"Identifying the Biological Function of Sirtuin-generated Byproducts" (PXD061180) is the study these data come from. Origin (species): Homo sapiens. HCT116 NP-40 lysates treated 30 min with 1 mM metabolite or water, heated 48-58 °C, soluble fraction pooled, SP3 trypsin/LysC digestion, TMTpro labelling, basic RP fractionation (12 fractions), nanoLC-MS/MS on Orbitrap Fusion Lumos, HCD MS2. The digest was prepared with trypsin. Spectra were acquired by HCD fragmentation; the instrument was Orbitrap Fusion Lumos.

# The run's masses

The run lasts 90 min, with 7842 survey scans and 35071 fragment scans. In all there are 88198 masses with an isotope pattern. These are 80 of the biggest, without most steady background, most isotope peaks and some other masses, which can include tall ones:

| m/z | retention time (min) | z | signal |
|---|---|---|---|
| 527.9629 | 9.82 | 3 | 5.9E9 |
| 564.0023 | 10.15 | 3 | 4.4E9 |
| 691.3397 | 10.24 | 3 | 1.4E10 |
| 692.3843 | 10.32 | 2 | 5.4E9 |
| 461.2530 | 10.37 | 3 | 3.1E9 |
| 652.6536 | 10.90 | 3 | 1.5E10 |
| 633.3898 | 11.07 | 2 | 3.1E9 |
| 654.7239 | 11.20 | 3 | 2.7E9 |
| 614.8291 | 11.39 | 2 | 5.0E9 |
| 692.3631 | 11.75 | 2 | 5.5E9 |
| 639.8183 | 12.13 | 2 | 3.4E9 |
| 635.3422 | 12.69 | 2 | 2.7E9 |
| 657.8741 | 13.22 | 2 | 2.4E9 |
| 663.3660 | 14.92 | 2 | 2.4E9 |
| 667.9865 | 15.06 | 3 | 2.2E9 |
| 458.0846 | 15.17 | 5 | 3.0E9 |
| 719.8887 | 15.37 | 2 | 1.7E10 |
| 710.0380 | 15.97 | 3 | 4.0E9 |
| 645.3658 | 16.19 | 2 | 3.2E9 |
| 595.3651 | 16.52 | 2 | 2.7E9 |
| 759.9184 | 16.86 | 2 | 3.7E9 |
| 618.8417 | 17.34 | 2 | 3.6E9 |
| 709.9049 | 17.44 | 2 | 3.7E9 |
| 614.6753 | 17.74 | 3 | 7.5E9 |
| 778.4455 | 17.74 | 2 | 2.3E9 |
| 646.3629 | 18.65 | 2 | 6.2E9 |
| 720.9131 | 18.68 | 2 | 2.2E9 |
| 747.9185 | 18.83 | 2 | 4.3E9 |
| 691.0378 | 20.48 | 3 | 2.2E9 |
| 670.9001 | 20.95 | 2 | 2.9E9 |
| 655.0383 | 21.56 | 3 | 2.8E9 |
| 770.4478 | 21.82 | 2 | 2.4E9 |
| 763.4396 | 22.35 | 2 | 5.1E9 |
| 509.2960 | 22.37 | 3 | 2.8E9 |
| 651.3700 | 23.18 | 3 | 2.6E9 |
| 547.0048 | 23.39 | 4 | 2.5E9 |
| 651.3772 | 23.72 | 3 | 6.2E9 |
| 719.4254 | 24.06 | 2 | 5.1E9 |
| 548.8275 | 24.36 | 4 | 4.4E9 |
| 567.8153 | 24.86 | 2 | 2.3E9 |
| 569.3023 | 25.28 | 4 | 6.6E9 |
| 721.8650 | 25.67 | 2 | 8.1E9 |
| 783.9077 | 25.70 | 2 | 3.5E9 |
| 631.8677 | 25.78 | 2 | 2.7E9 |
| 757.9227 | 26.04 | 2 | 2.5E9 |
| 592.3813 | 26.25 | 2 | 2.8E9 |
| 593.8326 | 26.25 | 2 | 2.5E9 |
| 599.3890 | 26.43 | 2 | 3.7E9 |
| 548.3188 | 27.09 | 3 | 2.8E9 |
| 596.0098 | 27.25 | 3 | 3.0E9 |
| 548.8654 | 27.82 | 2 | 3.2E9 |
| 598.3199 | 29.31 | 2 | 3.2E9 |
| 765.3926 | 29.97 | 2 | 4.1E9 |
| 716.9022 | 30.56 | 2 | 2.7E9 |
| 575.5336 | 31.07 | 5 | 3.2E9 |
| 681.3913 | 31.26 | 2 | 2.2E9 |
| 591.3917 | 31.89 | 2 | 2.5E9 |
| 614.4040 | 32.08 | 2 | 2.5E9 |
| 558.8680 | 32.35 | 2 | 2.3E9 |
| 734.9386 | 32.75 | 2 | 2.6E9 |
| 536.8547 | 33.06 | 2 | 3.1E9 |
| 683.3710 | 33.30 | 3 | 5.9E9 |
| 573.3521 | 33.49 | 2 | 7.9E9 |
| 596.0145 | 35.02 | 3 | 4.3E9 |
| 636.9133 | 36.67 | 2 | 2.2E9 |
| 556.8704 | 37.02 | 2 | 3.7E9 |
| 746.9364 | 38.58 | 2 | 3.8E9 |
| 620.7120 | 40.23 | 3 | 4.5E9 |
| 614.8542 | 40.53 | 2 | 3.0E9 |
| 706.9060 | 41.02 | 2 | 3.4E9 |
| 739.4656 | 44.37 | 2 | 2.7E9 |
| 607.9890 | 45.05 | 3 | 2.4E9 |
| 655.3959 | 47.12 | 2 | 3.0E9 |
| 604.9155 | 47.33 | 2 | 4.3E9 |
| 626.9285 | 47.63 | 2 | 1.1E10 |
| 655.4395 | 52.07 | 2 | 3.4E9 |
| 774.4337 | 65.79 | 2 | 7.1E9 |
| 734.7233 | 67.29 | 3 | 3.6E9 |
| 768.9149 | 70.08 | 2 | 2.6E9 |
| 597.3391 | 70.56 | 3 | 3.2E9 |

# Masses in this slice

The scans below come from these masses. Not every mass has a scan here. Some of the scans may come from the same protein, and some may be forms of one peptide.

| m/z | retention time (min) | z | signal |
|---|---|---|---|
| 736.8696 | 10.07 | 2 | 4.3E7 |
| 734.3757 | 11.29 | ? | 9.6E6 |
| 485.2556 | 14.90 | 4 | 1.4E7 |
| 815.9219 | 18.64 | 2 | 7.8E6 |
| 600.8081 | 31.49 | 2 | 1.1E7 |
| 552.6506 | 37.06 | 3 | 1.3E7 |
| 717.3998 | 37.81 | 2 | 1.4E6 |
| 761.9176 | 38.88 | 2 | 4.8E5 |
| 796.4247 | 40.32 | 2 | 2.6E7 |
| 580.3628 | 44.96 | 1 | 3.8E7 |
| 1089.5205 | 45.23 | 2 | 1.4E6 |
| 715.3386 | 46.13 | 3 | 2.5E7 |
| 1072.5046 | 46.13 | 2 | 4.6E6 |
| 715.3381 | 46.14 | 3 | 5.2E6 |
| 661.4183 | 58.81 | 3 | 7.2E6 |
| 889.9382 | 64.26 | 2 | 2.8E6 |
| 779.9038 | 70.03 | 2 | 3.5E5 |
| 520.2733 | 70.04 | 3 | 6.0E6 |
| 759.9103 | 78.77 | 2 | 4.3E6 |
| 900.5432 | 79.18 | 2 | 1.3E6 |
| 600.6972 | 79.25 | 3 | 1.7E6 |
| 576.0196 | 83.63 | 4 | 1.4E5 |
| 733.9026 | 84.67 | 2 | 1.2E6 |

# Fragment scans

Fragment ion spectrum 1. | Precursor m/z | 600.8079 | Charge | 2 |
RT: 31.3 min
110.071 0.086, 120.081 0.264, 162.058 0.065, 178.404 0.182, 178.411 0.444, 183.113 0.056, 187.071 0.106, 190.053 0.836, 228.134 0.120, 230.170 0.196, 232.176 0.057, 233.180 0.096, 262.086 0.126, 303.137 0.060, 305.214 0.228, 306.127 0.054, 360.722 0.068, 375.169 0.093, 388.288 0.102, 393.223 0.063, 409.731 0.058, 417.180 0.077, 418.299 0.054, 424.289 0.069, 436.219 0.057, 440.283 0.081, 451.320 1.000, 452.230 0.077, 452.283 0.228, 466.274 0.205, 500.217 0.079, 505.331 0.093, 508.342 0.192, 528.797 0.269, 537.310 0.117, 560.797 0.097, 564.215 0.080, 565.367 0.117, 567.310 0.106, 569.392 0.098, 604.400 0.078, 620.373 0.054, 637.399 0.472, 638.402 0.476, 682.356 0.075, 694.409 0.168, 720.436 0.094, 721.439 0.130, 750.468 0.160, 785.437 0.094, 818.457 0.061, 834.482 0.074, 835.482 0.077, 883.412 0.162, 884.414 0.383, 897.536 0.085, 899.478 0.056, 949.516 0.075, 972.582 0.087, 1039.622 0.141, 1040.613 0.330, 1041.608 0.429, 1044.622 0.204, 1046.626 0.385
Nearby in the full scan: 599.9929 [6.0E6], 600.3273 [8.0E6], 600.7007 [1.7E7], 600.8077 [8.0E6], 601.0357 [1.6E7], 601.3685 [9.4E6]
First choice: (ac)-M(ox)VGAM(ox)WK(tmtpro)
ID confidence: near certain
From: Probable serine carboxypeptidase CPVL (CPVL, Q9H3G5)
Peak identities: 451.320 y1, 637.399 y2, 190.053 b1, 417.180 b4, 564.215 b5, 620.373 y2-NH3, 720.436 y3-CH4SO, 500.217 b5-CH4SO, 162.058 a1, 228.134 internal VGA, 375.169 internal VGAM(ox), 305.214 intact tag

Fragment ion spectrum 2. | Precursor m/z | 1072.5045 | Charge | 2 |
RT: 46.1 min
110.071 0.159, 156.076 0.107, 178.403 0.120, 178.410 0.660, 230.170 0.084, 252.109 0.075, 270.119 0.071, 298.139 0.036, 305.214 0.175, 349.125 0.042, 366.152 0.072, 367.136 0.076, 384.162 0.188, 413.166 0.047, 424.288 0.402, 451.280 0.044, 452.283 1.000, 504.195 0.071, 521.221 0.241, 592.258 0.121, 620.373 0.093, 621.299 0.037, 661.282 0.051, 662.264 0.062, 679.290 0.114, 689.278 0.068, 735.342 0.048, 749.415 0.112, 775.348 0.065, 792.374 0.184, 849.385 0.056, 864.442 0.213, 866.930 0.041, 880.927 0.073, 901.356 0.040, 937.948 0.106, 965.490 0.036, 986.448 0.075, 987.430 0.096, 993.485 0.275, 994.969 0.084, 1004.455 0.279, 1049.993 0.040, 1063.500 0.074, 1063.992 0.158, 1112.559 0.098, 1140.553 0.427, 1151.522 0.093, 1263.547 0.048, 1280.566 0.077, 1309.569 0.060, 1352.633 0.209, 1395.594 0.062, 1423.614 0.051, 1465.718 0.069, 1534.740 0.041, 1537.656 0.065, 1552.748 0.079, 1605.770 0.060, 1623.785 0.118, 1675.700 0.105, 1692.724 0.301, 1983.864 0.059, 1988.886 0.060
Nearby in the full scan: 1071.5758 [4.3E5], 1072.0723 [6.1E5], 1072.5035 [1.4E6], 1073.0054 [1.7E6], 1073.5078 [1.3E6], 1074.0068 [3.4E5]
First choice: (tmtpro)-FPAEDEFPDLSAHNNH
ID confidence: near certain
From: Creatine kinase B-type (CKB, P12277)
Peak identities: 156.076 y1, 270.119 y2, 384.162 y3, 521.221 y4, 592.258 y5, 679.290 y6, 792.374 y7, 1004.455 y9, 1151.522 y10, 1280.566 y11, 1395.594 y12, 1692.724 y15, 452.283 b1, 620.373 b3, 749.415 b4, 864.442 b5, 993.485 b6, 1140.553 b7, 1352.633 b9, 1465.718 b10, 1552.748 b11, 1623.785 b12, 880.927 b13^2, 937.948 b14^2, 994.969 b15^2, 252.109 y2-H2O, 366.152 y3-H2O, 367.136 y3-NH3, 504.195 y4-NH3, 661.282 y6-H2O, 662.264 y6-NH3, 775.348 y7-NH3, 986.448 y9-H2O, 987.430 y9-NH3, 1263.547 y11-NH3, 1675.700 y15-NH3, 1534.740 b11-H2O, 1605.770 b12-H2O, 424.288 a1, 965.490 a6, 1112.559 a7, 1063.500 precursor-H2O^2, 1063.992 precursor-NH3^2, 298.139 internal PAE, 413.166 internal PAED, 621.299 internal PDLSAH, 689.278 internal PAEDEF, 110.071 imm H, 305.214 intact tag

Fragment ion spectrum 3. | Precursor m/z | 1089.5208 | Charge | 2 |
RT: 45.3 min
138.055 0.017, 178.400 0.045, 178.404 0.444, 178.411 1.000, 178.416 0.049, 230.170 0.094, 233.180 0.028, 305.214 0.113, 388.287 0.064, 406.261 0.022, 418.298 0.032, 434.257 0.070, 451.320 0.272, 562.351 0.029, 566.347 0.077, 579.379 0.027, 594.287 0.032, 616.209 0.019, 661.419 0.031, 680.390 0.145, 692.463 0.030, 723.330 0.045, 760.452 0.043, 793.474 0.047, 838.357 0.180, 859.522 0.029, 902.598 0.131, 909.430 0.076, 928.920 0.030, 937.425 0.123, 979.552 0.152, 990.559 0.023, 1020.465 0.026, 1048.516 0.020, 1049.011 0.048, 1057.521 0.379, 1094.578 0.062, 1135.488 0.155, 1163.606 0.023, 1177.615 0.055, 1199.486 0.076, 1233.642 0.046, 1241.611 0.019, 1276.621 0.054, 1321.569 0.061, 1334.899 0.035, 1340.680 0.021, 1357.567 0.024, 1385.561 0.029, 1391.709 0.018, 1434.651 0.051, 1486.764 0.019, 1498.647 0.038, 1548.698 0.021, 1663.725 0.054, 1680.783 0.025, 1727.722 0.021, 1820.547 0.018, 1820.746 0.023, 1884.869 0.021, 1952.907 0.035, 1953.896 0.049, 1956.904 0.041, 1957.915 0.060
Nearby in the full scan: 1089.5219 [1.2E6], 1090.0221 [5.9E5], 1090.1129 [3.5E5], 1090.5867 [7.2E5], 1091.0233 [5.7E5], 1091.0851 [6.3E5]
First choice: (tmtpro)-EC(cam)EDVM(ox)DWINDK(tmtpro)
ID confidence: near certain
From: Spectrin alpha chain, non-erythrocytic 1 (SPTAN1, Q13813)
Peak identities: 451.320 y1, 566.347 y2, 680.390 y3, 793.474 y4, 979.552 y5, 1094.578 y6, 1241.611 y7, 1340.680 y8, 434.257 b1, 594.287 b2, 723.330 b3, 838.357 b4, 937.425 b5, 1199.486 b7, 1385.561 b8, 1498.647 b9, 1727.722 b11, 1177.615 y7-CH4SO, 1391.709 y9-CH4SO, 1680.783 y11-CH4SO, 1020.465 b6-CH4SO, 1135.488 b7-CH4SO, 1321.569 b8-CH4SO, 1434.651 b9-CH4SO, 1548.698 b10-CH4SO, 1663.725 b11-CH4SO, 406.261 a1, 909.430 a5, 1357.567 a8, 1057.521 precursor-CH4SO^2, 305.214 intact tag

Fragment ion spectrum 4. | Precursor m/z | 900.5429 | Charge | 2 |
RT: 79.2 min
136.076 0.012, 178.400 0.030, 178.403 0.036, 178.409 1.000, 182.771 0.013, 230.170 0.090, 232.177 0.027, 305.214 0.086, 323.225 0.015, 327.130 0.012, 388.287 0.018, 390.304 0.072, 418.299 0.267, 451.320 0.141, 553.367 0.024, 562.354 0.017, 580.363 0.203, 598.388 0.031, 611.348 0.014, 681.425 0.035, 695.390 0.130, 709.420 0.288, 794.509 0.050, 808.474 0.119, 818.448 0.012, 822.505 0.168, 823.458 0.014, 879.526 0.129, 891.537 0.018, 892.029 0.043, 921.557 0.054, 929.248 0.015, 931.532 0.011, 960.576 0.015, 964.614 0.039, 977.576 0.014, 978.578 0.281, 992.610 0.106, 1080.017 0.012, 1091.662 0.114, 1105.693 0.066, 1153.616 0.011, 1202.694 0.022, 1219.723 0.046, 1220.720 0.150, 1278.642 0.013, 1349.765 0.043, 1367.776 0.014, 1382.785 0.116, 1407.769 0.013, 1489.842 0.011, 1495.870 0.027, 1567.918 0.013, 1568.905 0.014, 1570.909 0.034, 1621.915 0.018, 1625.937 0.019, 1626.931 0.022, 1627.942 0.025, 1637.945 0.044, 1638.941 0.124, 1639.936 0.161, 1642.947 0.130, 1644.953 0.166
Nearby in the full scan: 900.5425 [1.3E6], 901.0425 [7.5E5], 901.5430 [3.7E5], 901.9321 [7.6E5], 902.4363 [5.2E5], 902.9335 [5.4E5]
First choice: (tmtpro)-LYQIGLLDEK(tmtpro)
ID confidence: near certain
From: Probable serine carboxypeptidase CPVL (CPVL, Q9H3G5)
Peak identities: 451.320 y1, 580.363 y2, 695.390 y3, 808.474 y4, 921.557 y5, 978.578 y6, 1091.662 y7, 1219.723 y8, 1382.785 y9, 418.299 b1, 709.420 b3, 822.505 b4, 879.526 b5, 992.610 b6, 1105.693 b7, 1220.720 b8, 1349.765 b9, 562.354 y2-H2O, 960.576 y6-H2O, 390.304 a1, 553.367 a2, 681.425 a3, 794.509 a4, 964.614 a6, 891.537 precursor-H2O^2, 892.029 precursor-NH3^2, 136.076 imm Y, 305.214 intact tag

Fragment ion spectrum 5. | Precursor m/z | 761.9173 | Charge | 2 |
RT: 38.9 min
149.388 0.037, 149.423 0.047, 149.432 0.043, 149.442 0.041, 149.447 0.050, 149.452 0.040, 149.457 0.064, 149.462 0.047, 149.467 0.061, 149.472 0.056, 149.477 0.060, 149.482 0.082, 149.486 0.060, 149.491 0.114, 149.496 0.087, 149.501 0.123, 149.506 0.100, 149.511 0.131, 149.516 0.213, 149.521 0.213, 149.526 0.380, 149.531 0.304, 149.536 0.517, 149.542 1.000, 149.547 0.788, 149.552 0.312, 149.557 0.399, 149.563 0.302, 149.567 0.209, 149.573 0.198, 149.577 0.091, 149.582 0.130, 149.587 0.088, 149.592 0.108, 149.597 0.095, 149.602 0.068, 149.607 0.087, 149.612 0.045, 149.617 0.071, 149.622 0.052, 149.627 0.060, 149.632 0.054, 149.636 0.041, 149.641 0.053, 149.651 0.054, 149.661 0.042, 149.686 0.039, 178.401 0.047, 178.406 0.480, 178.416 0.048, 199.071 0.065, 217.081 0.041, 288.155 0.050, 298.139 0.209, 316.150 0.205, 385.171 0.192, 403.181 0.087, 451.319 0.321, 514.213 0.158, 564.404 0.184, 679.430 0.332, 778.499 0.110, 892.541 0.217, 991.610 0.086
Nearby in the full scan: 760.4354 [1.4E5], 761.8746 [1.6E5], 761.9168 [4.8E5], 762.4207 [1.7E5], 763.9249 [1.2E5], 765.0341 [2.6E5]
First choice: (ac)-SSVSEVNVDIK(tmtpro)
ID confidence: near certain
From: Arf-GAP with Rho-GAP domain, ANK repeat and PH domain-containing protein 2 (ARAP2, Q8WZ64)
Peak identities: 451.319 y1, 564.404 y2, 679.430 y3, 778.499 y4, 892.541 y5, 991.610 y6, 217.081 b2, 316.150 b3, 403.181 b4, 199.071 b2-H2O, 298.139 b3-H2O, 385.171 b4-H2O, 514.213 b5-H2O, 288.155 a3

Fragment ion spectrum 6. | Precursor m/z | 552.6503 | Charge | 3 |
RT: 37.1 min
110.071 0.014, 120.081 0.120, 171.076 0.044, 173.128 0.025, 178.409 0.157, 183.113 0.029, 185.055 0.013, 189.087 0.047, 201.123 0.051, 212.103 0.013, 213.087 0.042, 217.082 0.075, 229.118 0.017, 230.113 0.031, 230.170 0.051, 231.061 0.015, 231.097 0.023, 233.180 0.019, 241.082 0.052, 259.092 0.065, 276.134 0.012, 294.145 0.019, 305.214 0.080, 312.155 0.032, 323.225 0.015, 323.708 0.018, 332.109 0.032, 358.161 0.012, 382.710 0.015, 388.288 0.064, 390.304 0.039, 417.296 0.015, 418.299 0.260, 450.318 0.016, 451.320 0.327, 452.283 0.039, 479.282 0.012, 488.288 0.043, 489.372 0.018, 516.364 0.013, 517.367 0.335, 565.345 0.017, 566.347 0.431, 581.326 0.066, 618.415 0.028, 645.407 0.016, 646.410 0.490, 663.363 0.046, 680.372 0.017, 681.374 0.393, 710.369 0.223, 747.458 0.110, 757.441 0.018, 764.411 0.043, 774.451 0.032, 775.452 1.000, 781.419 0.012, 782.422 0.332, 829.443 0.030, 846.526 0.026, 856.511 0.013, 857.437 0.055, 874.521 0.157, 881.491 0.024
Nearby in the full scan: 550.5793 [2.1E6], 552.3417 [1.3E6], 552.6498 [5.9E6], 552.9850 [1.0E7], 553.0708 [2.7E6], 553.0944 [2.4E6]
First choice: (tmtpro)-LVEEVTDDK(tmtpro)
ID confidence: near certain
From: Guanosine-3',5'-bis(diphosphate) 3'-pyrophosphohydrolase MESH1 (HDDC3, Q8N4P3)
Peak identities: 451.320 y1, 566.347 y2, 681.374 y3, 782.422 y4, 881.491 y5, 418.299 b1, 517.367 b2, 646.410 b3, 775.452 b4, 874.521 b5, 663.363 y3-H2O, 764.411 y4-H2O, 382.710 y4-H2O^2, 757.441 b4-H2O, 856.511 b5-H2O, 390.304 a1, 489.372 a2, 618.415 a3, 747.458 a4, 846.526 a5, 173.128 internal VT-CO, 183.113 internal VT-H2O, 189.087 internal TD-CO, 201.123 internal VT, 217.082 internal TD, 229.118 internal VE, 231.061 internal DD, 231.097 internal EE-CO, 241.082 internal EE-H2O, 259.092 internal EE, 332.109 internal TDD, 358.161 internal VEE, 305.214 intact tag

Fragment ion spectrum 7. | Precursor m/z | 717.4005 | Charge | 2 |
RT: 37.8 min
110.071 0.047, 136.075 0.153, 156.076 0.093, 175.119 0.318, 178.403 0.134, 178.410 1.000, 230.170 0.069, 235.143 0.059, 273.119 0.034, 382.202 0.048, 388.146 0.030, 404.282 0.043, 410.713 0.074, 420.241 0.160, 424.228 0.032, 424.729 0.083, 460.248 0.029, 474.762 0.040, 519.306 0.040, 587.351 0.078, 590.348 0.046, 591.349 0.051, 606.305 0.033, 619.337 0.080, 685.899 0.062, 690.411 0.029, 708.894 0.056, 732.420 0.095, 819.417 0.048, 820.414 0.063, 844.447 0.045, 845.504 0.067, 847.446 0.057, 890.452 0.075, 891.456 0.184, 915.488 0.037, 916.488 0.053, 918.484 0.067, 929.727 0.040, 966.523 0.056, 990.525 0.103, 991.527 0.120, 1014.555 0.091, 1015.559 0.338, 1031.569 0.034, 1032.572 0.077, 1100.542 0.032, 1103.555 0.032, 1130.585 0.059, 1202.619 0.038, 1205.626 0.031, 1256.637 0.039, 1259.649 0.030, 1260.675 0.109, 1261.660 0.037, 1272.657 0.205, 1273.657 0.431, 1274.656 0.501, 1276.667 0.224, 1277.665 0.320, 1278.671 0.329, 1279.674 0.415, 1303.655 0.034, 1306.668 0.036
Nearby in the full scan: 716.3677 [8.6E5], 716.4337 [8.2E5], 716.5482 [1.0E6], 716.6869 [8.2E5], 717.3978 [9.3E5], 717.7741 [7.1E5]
First choice: (tmtpro)-DVAGAEALLDR
ID confidence: very likely
From: Spectrin alpha chain, non-erythrocytic 1 (SPTAN1, Q13813)
Peak identities: 175.119 y1, 587.351 y5, 844.447 y8, 915.488 y9, 1014.555 y10, 420.241 b1, 519.306 b2, 590.348 b3, 847.446 b6, 918.484 b7, 1031.569 b8, 273.119 y2-NH3

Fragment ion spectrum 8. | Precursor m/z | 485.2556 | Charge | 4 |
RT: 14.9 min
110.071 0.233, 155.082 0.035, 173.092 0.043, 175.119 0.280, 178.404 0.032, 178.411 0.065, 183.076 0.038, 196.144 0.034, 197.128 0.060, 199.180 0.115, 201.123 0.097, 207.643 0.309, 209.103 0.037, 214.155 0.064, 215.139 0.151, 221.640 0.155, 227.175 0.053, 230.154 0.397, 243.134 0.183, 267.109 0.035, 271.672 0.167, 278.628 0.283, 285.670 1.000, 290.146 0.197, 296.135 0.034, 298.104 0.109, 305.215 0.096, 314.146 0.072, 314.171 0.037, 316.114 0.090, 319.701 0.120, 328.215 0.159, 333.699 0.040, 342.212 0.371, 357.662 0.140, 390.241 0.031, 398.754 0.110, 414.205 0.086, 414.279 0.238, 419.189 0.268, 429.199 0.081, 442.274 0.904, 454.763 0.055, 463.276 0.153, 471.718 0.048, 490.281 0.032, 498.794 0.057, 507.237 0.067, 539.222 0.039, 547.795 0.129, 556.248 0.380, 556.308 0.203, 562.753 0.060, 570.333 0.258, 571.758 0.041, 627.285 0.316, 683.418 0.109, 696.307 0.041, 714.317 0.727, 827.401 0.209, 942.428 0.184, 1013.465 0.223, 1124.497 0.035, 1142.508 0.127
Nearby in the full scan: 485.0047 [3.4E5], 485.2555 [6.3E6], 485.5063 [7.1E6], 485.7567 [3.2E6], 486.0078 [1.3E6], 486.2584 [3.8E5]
First choice: (tmtpro)-HQLLEADISAHEDR
ID confidence: near certain
From: Spectrin alpha chain, non-erythrocytic 1 (SPTAN1, Q13813)
Peak identities: 175.119 y1, 290.146 y2, 419.189 y3, 556.248 y4, 278.628 y4^2, 627.285 y5, 314.146 y5^2, 714.317 y6, 357.662 y6^2, 827.401 y7, 414.205 y7^2, 942.428 y8, 471.718 y8^2, 1013.465 y9, 507.237 y9^2, 1142.508 y10, 571.758 y10^2, 442.274 b1, 221.640 b1^2, 570.333 b2, 285.670 b2^2, 683.418 b3, 342.212 b3^2, 398.754 b4^2, 463.276 b5^2, 498.794 b6^2, 556.308 b7^2, 539.222 y4-NH3, 696.307 y6-H2O, 1124.497 y10-H2O, 562.753 y10-H2O^2, 333.699 b3-NH3^2, 390.241 b4-NH3^2, 454.763 b5-NH3^2, 490.281 b6-NH3^2, 547.795 b7-NH3^2, 414.279 a1, 199.180 internal LL-CO, 201.123 internal IS, 209.103 internal AH, 215.139 internal LE-CO, 227.175 internal LL, 243.134 internal LE, 267.109 internal HE, 296.135 internal SAH, 298.104 internal EAD-H2O, 314.171 internal LEA, 316.114 internal EAD, 429.199 internal LEAD, 110.071 imm H, 305.215 intact tag

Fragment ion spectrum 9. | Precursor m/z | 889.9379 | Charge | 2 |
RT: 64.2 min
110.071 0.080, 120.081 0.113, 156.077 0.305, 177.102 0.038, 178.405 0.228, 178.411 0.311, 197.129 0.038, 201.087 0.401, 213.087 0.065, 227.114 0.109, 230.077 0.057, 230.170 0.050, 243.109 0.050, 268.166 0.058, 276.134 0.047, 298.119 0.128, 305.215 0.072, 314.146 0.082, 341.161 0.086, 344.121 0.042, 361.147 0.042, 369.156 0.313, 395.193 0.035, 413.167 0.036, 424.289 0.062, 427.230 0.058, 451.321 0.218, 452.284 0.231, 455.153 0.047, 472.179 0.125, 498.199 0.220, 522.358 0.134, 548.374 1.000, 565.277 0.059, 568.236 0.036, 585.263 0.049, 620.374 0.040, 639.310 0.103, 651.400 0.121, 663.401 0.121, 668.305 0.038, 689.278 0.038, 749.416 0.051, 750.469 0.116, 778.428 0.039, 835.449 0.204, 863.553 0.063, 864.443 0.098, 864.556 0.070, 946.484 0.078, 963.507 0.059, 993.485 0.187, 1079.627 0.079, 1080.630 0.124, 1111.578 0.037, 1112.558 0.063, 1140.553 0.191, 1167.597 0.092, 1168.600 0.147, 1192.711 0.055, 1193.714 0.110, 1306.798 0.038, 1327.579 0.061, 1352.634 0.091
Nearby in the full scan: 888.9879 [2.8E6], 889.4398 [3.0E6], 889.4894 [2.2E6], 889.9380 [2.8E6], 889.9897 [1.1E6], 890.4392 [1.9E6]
Relative to scan 2, this peptide measures about 365.13 Da lighter. Shared peaks include that scan's b1, b3, b4, b5, b6, b7, b9 and y1. Shifted by that mass: that scan's y7 to 427.230 (y4 here), y9 to 639.310 (y6 here), y15 to 1327.579 (y12 here).
First choice: (tmtpro)-FPAEDEFPDLSAH
ID confidence: very likely
From: Creatine kinase B-type (CKB, P12277)
Peak identities: 156.077 y1, 227.114 y2, 314.146 y3, 427.230 y4, 639.310 y6, 1327.579 y12, 452.284 b1, 620.374 b3, 749.416 b4, 864.443 b5, 993.485 b6, 1140.553 b7, 1352.634 b9, 424.289 a1, 1112.558 a7, 413.167 internal PAED, 689.278 internal PAEDEF, 110.071 imm H, 120.081 imm F, 305.215 intact tag

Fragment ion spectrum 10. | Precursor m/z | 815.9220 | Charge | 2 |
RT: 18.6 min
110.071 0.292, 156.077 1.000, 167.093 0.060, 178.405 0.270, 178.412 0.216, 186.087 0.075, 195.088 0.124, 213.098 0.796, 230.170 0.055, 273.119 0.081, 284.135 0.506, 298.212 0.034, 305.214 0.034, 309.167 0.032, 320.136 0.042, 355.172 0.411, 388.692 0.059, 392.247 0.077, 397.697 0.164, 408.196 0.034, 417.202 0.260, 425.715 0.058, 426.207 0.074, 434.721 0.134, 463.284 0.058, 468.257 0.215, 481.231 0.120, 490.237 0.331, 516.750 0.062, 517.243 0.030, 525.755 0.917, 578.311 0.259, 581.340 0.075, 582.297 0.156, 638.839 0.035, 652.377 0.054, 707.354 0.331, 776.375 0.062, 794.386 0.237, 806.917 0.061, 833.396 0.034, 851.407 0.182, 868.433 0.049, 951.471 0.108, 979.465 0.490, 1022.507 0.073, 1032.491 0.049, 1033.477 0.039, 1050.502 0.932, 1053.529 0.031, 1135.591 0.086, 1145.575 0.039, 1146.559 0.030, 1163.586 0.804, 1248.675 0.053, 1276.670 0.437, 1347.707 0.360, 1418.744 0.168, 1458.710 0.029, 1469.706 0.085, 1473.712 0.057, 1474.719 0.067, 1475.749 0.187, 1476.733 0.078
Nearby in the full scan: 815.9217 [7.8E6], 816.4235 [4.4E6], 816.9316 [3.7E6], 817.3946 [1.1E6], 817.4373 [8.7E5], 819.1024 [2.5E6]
First choice: (tmtpro)-SADESGQALLAAGH
ID confidence: near certain
From: Spectrin alpha chain, non-erythrocytic 1 (SPTAN1, Q13813)
Peak identities: 156.077 y1, 213.098 y2, 284.135 y3, 355.172 y4, 468.257 y5, 581.340 y6, 652.377 y7, 1053.529 y11, 392.247 b1, 463.284 b2, 578.311 b3, 707.354 b4, 794.386 b5, 851.407 b6, 979.465 b7, 1050.502 b8, 1163.586 b9, 1276.670 b10, 1347.707 b11, 1418.744 b12, 195.088 y2-H2O, 776.375 b5-H2O, 833.396 b6-H2O, 1032.491 b8-H2O, 1033.477 b8-NH3, 1145.575 b9-H2O, 1146.559 b9-NH3, 951.471 a7, 1022.507 a8, 1135.591 a9, 1248.675 a10, 806.917 precursor-H2O^2, 186.087 internal GQ, 273.119 internal SGQ, 298.212 internal ALL, 110.071 imm H, 305.214 intact tag

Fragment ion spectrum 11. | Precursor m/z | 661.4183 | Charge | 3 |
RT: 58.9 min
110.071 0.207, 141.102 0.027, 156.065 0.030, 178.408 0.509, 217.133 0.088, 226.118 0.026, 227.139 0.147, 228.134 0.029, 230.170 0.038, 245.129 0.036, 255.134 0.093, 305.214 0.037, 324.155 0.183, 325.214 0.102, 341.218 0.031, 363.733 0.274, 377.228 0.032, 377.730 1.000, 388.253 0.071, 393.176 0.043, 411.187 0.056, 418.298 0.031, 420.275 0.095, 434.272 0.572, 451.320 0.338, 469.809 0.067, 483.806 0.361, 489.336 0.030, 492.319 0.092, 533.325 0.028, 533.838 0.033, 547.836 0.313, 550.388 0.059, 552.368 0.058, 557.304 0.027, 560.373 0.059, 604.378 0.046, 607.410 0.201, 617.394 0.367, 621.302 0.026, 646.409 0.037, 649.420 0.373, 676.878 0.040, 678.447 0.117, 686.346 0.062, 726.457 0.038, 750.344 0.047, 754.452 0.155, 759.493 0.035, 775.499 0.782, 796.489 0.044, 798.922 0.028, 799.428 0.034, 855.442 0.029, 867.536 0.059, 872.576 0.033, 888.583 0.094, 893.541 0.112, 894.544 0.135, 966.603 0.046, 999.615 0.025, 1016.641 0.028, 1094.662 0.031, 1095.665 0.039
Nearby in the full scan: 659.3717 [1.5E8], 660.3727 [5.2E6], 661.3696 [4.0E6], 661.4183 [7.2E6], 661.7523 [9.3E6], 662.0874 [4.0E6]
First choice: (tmtpro)-LAAGHLVQLPAGVK(tmtpro)
ID confidence: near certain
From: Lanosterol 14-alpha demethylase (CYP51A1, Q16850)
Peak identities: 451.320 y1, 550.388 y2, 607.410 y3, 678.447 y4, 775.499 y5, 388.253 y5^2, 888.583 y6, 1016.641 y7, 418.298 b1, 489.336 b2, 560.373 b3, 617.394 b4, 754.452 b5, 377.730 b5^2, 867.536 b6, 434.272 b6^2, 966.603 b7, 483.806 b7^2, 1094.662 b8, 547.836 b8^2, 604.378 b9^2, 999.615 y7-NH3, 726.457 a5, 226.118 internal PAG, 228.134 internal VQ, 341.218 internal LVQ, 110.071 imm H, 305.214 intact tag, 1095.665 b8 13C

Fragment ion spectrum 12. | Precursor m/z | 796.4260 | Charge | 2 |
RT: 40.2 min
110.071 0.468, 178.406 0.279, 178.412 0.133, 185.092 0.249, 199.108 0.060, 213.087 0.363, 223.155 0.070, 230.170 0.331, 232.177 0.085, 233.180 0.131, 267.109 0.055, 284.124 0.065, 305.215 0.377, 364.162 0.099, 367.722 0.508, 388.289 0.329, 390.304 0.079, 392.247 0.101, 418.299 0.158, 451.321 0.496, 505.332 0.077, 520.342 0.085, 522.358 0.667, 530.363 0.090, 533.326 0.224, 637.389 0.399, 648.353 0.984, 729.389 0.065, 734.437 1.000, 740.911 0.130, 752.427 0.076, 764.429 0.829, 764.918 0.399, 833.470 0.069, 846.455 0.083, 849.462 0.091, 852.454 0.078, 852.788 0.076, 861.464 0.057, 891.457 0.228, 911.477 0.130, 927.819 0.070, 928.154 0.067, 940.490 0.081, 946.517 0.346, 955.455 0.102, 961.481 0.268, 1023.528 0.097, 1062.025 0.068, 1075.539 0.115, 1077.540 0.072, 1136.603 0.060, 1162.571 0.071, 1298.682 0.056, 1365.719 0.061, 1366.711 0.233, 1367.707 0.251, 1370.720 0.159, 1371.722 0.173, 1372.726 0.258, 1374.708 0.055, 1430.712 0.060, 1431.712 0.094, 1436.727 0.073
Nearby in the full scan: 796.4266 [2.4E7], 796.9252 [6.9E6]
First choice: (tmtpro)-SLM(ox)GMDWK(tmtpro)
ID confidence: very likely
From: Probable serine carboxypeptidase CPVL (CPVL, Q9H3G5)
Peak identities: 451.321 y1, 752.427 y3, 940.490 y5, 392.247 b1, 505.332 b2, 955.455 b6, 1023.528 y6-CH4SO, 891.457 b6-CH4SO, 1077.540 b7-CH4SO, 764.429 precursor-CH4SO^2, 305.215 intact tag
Probable second peptide in the scan: (tmtpro)-IDDPTDSK(tmtpro)PEDWDK(tmtpro)PEHIPDPDAK(tmtpro) (5+), giving 522.358 y2, 533.326 b2, 637.389 y3, 648.353 b3, 734.437 y4, 846.455 b5, 849.462 y5, 946.517 y6, 961.481 b6

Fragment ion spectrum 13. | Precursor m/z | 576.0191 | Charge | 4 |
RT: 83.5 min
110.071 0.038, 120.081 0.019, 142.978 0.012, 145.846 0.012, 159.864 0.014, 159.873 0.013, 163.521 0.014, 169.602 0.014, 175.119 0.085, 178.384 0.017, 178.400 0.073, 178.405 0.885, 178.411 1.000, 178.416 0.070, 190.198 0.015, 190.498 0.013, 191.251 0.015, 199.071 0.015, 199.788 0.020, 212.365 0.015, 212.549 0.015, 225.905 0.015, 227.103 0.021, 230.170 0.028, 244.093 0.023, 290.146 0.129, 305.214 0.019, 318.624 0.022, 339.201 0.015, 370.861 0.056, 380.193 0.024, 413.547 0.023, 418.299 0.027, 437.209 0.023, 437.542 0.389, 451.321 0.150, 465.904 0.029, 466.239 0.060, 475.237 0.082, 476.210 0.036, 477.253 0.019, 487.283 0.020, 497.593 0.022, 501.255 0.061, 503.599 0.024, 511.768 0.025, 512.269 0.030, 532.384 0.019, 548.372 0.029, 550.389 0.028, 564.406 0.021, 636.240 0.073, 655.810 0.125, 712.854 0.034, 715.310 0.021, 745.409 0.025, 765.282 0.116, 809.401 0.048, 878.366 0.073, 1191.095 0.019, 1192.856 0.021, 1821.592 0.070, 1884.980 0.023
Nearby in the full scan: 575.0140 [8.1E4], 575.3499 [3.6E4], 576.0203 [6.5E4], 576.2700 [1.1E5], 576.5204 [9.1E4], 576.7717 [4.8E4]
First choice: no reliable match

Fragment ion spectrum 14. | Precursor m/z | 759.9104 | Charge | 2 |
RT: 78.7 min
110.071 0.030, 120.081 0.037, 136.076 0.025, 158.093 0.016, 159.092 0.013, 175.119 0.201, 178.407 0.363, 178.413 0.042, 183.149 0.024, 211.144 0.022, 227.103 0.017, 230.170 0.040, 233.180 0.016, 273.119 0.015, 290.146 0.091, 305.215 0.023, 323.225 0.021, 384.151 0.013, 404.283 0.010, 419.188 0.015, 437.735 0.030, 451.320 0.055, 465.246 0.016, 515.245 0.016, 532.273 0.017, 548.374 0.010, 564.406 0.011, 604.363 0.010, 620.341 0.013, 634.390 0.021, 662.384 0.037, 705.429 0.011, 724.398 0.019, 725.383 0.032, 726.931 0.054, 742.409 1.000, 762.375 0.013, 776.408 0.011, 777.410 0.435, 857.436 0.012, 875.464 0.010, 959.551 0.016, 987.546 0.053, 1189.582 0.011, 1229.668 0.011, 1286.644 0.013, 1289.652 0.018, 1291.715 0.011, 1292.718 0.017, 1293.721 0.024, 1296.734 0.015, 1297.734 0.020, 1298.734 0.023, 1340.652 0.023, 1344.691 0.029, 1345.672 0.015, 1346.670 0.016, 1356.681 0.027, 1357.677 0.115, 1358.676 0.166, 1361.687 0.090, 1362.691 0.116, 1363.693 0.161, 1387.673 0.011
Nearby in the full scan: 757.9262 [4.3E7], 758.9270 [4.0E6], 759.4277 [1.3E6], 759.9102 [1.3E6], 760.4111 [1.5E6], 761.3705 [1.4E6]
First choice: (tmtpro)-D(-h2o)LFDPIIEDR
ID confidence: very likely
From: Creatine kinase B-type (CKB, P12277)
Peak identities: 175.119 y1, 290.146 y2, 419.188 y3, 532.273 y4, 742.409 y6, 857.436 y7, 662.384 b3, 777.410 b4, 987.546 b6, 1229.668 b8, 1344.691 b9, 158.093 y1-NH3, 273.119 y2-NH3, 515.245 y4-NH3, 724.398 y6-H2O, 725.383 y6-NH3, 634.390 a3, 959.551 a6, 183.149 internal PI-CO, 211.144 internal PI, 120.081 imm F, 305.215 intact tag

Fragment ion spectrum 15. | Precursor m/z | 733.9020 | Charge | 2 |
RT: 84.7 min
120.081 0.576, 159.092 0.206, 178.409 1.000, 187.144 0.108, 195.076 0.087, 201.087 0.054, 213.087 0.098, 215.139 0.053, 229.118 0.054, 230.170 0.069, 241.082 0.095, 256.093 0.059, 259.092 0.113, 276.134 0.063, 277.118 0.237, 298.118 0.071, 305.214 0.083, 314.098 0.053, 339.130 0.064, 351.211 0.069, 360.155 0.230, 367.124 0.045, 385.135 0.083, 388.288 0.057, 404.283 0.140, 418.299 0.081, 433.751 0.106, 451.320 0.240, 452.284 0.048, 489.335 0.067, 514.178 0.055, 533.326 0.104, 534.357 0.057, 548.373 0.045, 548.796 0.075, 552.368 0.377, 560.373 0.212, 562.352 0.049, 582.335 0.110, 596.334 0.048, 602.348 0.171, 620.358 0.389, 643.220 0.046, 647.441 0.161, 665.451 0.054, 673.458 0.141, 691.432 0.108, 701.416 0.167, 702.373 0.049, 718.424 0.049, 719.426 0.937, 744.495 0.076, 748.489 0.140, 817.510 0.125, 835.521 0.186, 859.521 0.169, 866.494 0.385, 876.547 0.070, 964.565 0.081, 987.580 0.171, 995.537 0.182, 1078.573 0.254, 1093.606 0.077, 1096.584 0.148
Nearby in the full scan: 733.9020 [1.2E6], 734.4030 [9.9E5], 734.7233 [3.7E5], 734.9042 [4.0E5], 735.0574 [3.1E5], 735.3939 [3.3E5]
First choice: (tmtpro)-LAALADQWQF
ID confidence: very likely
From: Spectrin alpha chain, non-erythrocytic 1 (SPTAN1, Q13813)
Peak identities: 418.299 b1, 489.335 b2, 560.373 b3, 673.458 b4, 744.495 b5, 859.521 b6, 987.580 b7, 276.134 y2-H2O, 277.118 y2-NH3, 120.081 imm F, 159.092 imm W, 305.214 intact tag

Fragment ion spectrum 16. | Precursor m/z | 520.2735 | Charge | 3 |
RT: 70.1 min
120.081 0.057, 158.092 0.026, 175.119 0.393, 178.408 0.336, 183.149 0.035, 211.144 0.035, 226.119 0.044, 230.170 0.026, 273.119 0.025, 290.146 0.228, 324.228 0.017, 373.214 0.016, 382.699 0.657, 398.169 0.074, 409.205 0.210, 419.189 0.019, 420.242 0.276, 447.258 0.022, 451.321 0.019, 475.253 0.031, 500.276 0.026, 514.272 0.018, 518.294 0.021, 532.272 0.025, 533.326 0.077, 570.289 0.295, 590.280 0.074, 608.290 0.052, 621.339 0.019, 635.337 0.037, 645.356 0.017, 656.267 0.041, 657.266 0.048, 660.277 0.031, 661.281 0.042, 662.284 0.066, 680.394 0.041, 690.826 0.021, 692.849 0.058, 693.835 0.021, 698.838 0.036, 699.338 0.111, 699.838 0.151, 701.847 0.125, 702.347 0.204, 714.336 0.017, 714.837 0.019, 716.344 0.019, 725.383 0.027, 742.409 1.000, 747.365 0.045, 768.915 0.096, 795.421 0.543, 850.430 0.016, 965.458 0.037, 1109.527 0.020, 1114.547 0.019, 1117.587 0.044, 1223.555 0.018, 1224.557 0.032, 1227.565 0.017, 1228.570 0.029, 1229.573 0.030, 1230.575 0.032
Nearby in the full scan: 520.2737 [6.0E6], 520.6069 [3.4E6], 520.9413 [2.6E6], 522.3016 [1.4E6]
Relative to scan 14, this peptide measures about 39.99 Da heavier. Recurring here: scan 14's y1, y2, y3, y4 and y6.
First choice: (tmtpro)-DLFDPIIEDR with a sodium ion in place of a proton (+21.982 Da); the site is not settled
ID confidence: very likely
From: Creatine kinase B-type (CKB, P12277)
Peak identities: 175.119 y1, 290.146 y2, 419.189 y3, 532.272 y4, 645.356 y5, 742.409 y6, 570.289 y9^2, 420.242 b1, 533.326 b2, 680.394 b3, 158.092 y1-NH3, 273.119 y2-NH3, 725.383 y6-NH3, 514.272 precursor-H2O^3, 183.149 internal PI-CO, 211.144 internal PI, 324.228 internal PII, 398.169 internal LFD(na), 120.081 imm F

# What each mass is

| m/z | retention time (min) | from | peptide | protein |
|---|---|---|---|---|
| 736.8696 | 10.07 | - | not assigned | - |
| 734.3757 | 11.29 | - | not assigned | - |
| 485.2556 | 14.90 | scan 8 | (tmtpro)-HQLLEADISAHEDR | SPTAN1 |
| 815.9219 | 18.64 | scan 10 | (tmtpro)-SADESGQALLAAGH | SPTAN1 |
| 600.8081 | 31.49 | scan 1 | (ac)-M(ox)VGAM(ox)WK(tmtpro) | CPVL |
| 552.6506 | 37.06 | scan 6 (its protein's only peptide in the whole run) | (tmtpro)-LVEEVTDDK(tmtpro) | HDDC3 (rests on one peptide) |
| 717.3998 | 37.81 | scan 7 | (tmtpro)-DVAGAEALLDR | SPTAN1 |
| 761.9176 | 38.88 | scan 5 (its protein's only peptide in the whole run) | (ac)-SSVSEVNVDIK(tmtpro) | ARAP2 (rests on one peptide) |
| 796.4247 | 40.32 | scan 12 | (tmtpro)-SLM(ox)GMDWK(tmtpro) | CPVL |
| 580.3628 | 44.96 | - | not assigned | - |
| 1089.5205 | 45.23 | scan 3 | (tmtpro)-EC(cam)EDVM(ox)DWINDK(tmtpro) | SPTAN1 |
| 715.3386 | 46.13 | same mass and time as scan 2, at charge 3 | (tmtpro)-FPAEDEFPDLSAHNNH | CKB |
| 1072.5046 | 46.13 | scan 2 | (tmtpro)-FPAEDEFPDLSAHNNH | CKB |
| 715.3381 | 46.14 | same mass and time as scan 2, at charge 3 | (tmtpro)-FPAEDEFPDLSAHNNH | CKB |
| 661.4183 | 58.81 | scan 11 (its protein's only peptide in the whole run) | (tmtpro)-LAAGHLVQLPAGVK(tmtpro) | CYP51A1 (rests on one peptide) |
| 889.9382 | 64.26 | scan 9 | (tmtpro)-FPAEDEFPDLSAH | CKB |
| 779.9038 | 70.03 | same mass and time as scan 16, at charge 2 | (tmtpro)-DLFDPIIEDR plus a sodium ion in place of a proton (+21.982 Da), site not determined | CKB |
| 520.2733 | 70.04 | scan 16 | (tmtpro)-DLFDPIIEDR and a sodium ion in place of a proton (+21.982 Da), position not fixed by the fragments | CKB |
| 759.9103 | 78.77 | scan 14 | (tmtpro)-D(-h2o)LFDPIIEDR | CKB |
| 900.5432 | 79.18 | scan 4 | (tmtpro)-LYQIGLLDEK(tmtpro) | CPVL |
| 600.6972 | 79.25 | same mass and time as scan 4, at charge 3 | (tmtpro)-LYQIGLLDEK(tmtpro) | CPVL |
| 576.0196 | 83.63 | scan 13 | not assigned | - |
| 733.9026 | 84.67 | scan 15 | (tmtpro)-LAALADQWQF | SPTAN1 |

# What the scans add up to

- Scans 1, 4 and 12: 3 peptides of Probable serine carboxypeptidase CPVL (CPVL, Q9H3G5). These scans cover residues 1-7, 253-262 and 399-406 of its 476 residues.
- Scans 2, 9, 14 and 16: 3 peptides of Creatine kinase B-type (CKB, P12277). These scans cover residues 14-29 and 87-96 of its 381 residues.
- Scans 3, 7, 8, 10 and 15: 5 peptides of Spectrin alpha chain, non-erythrocytic 1 (SPTAN1, Q13813). These scans cover residues 157-168, 392-402, 419-432, 1633-1642 and 1700-1713 of its 2472 residues.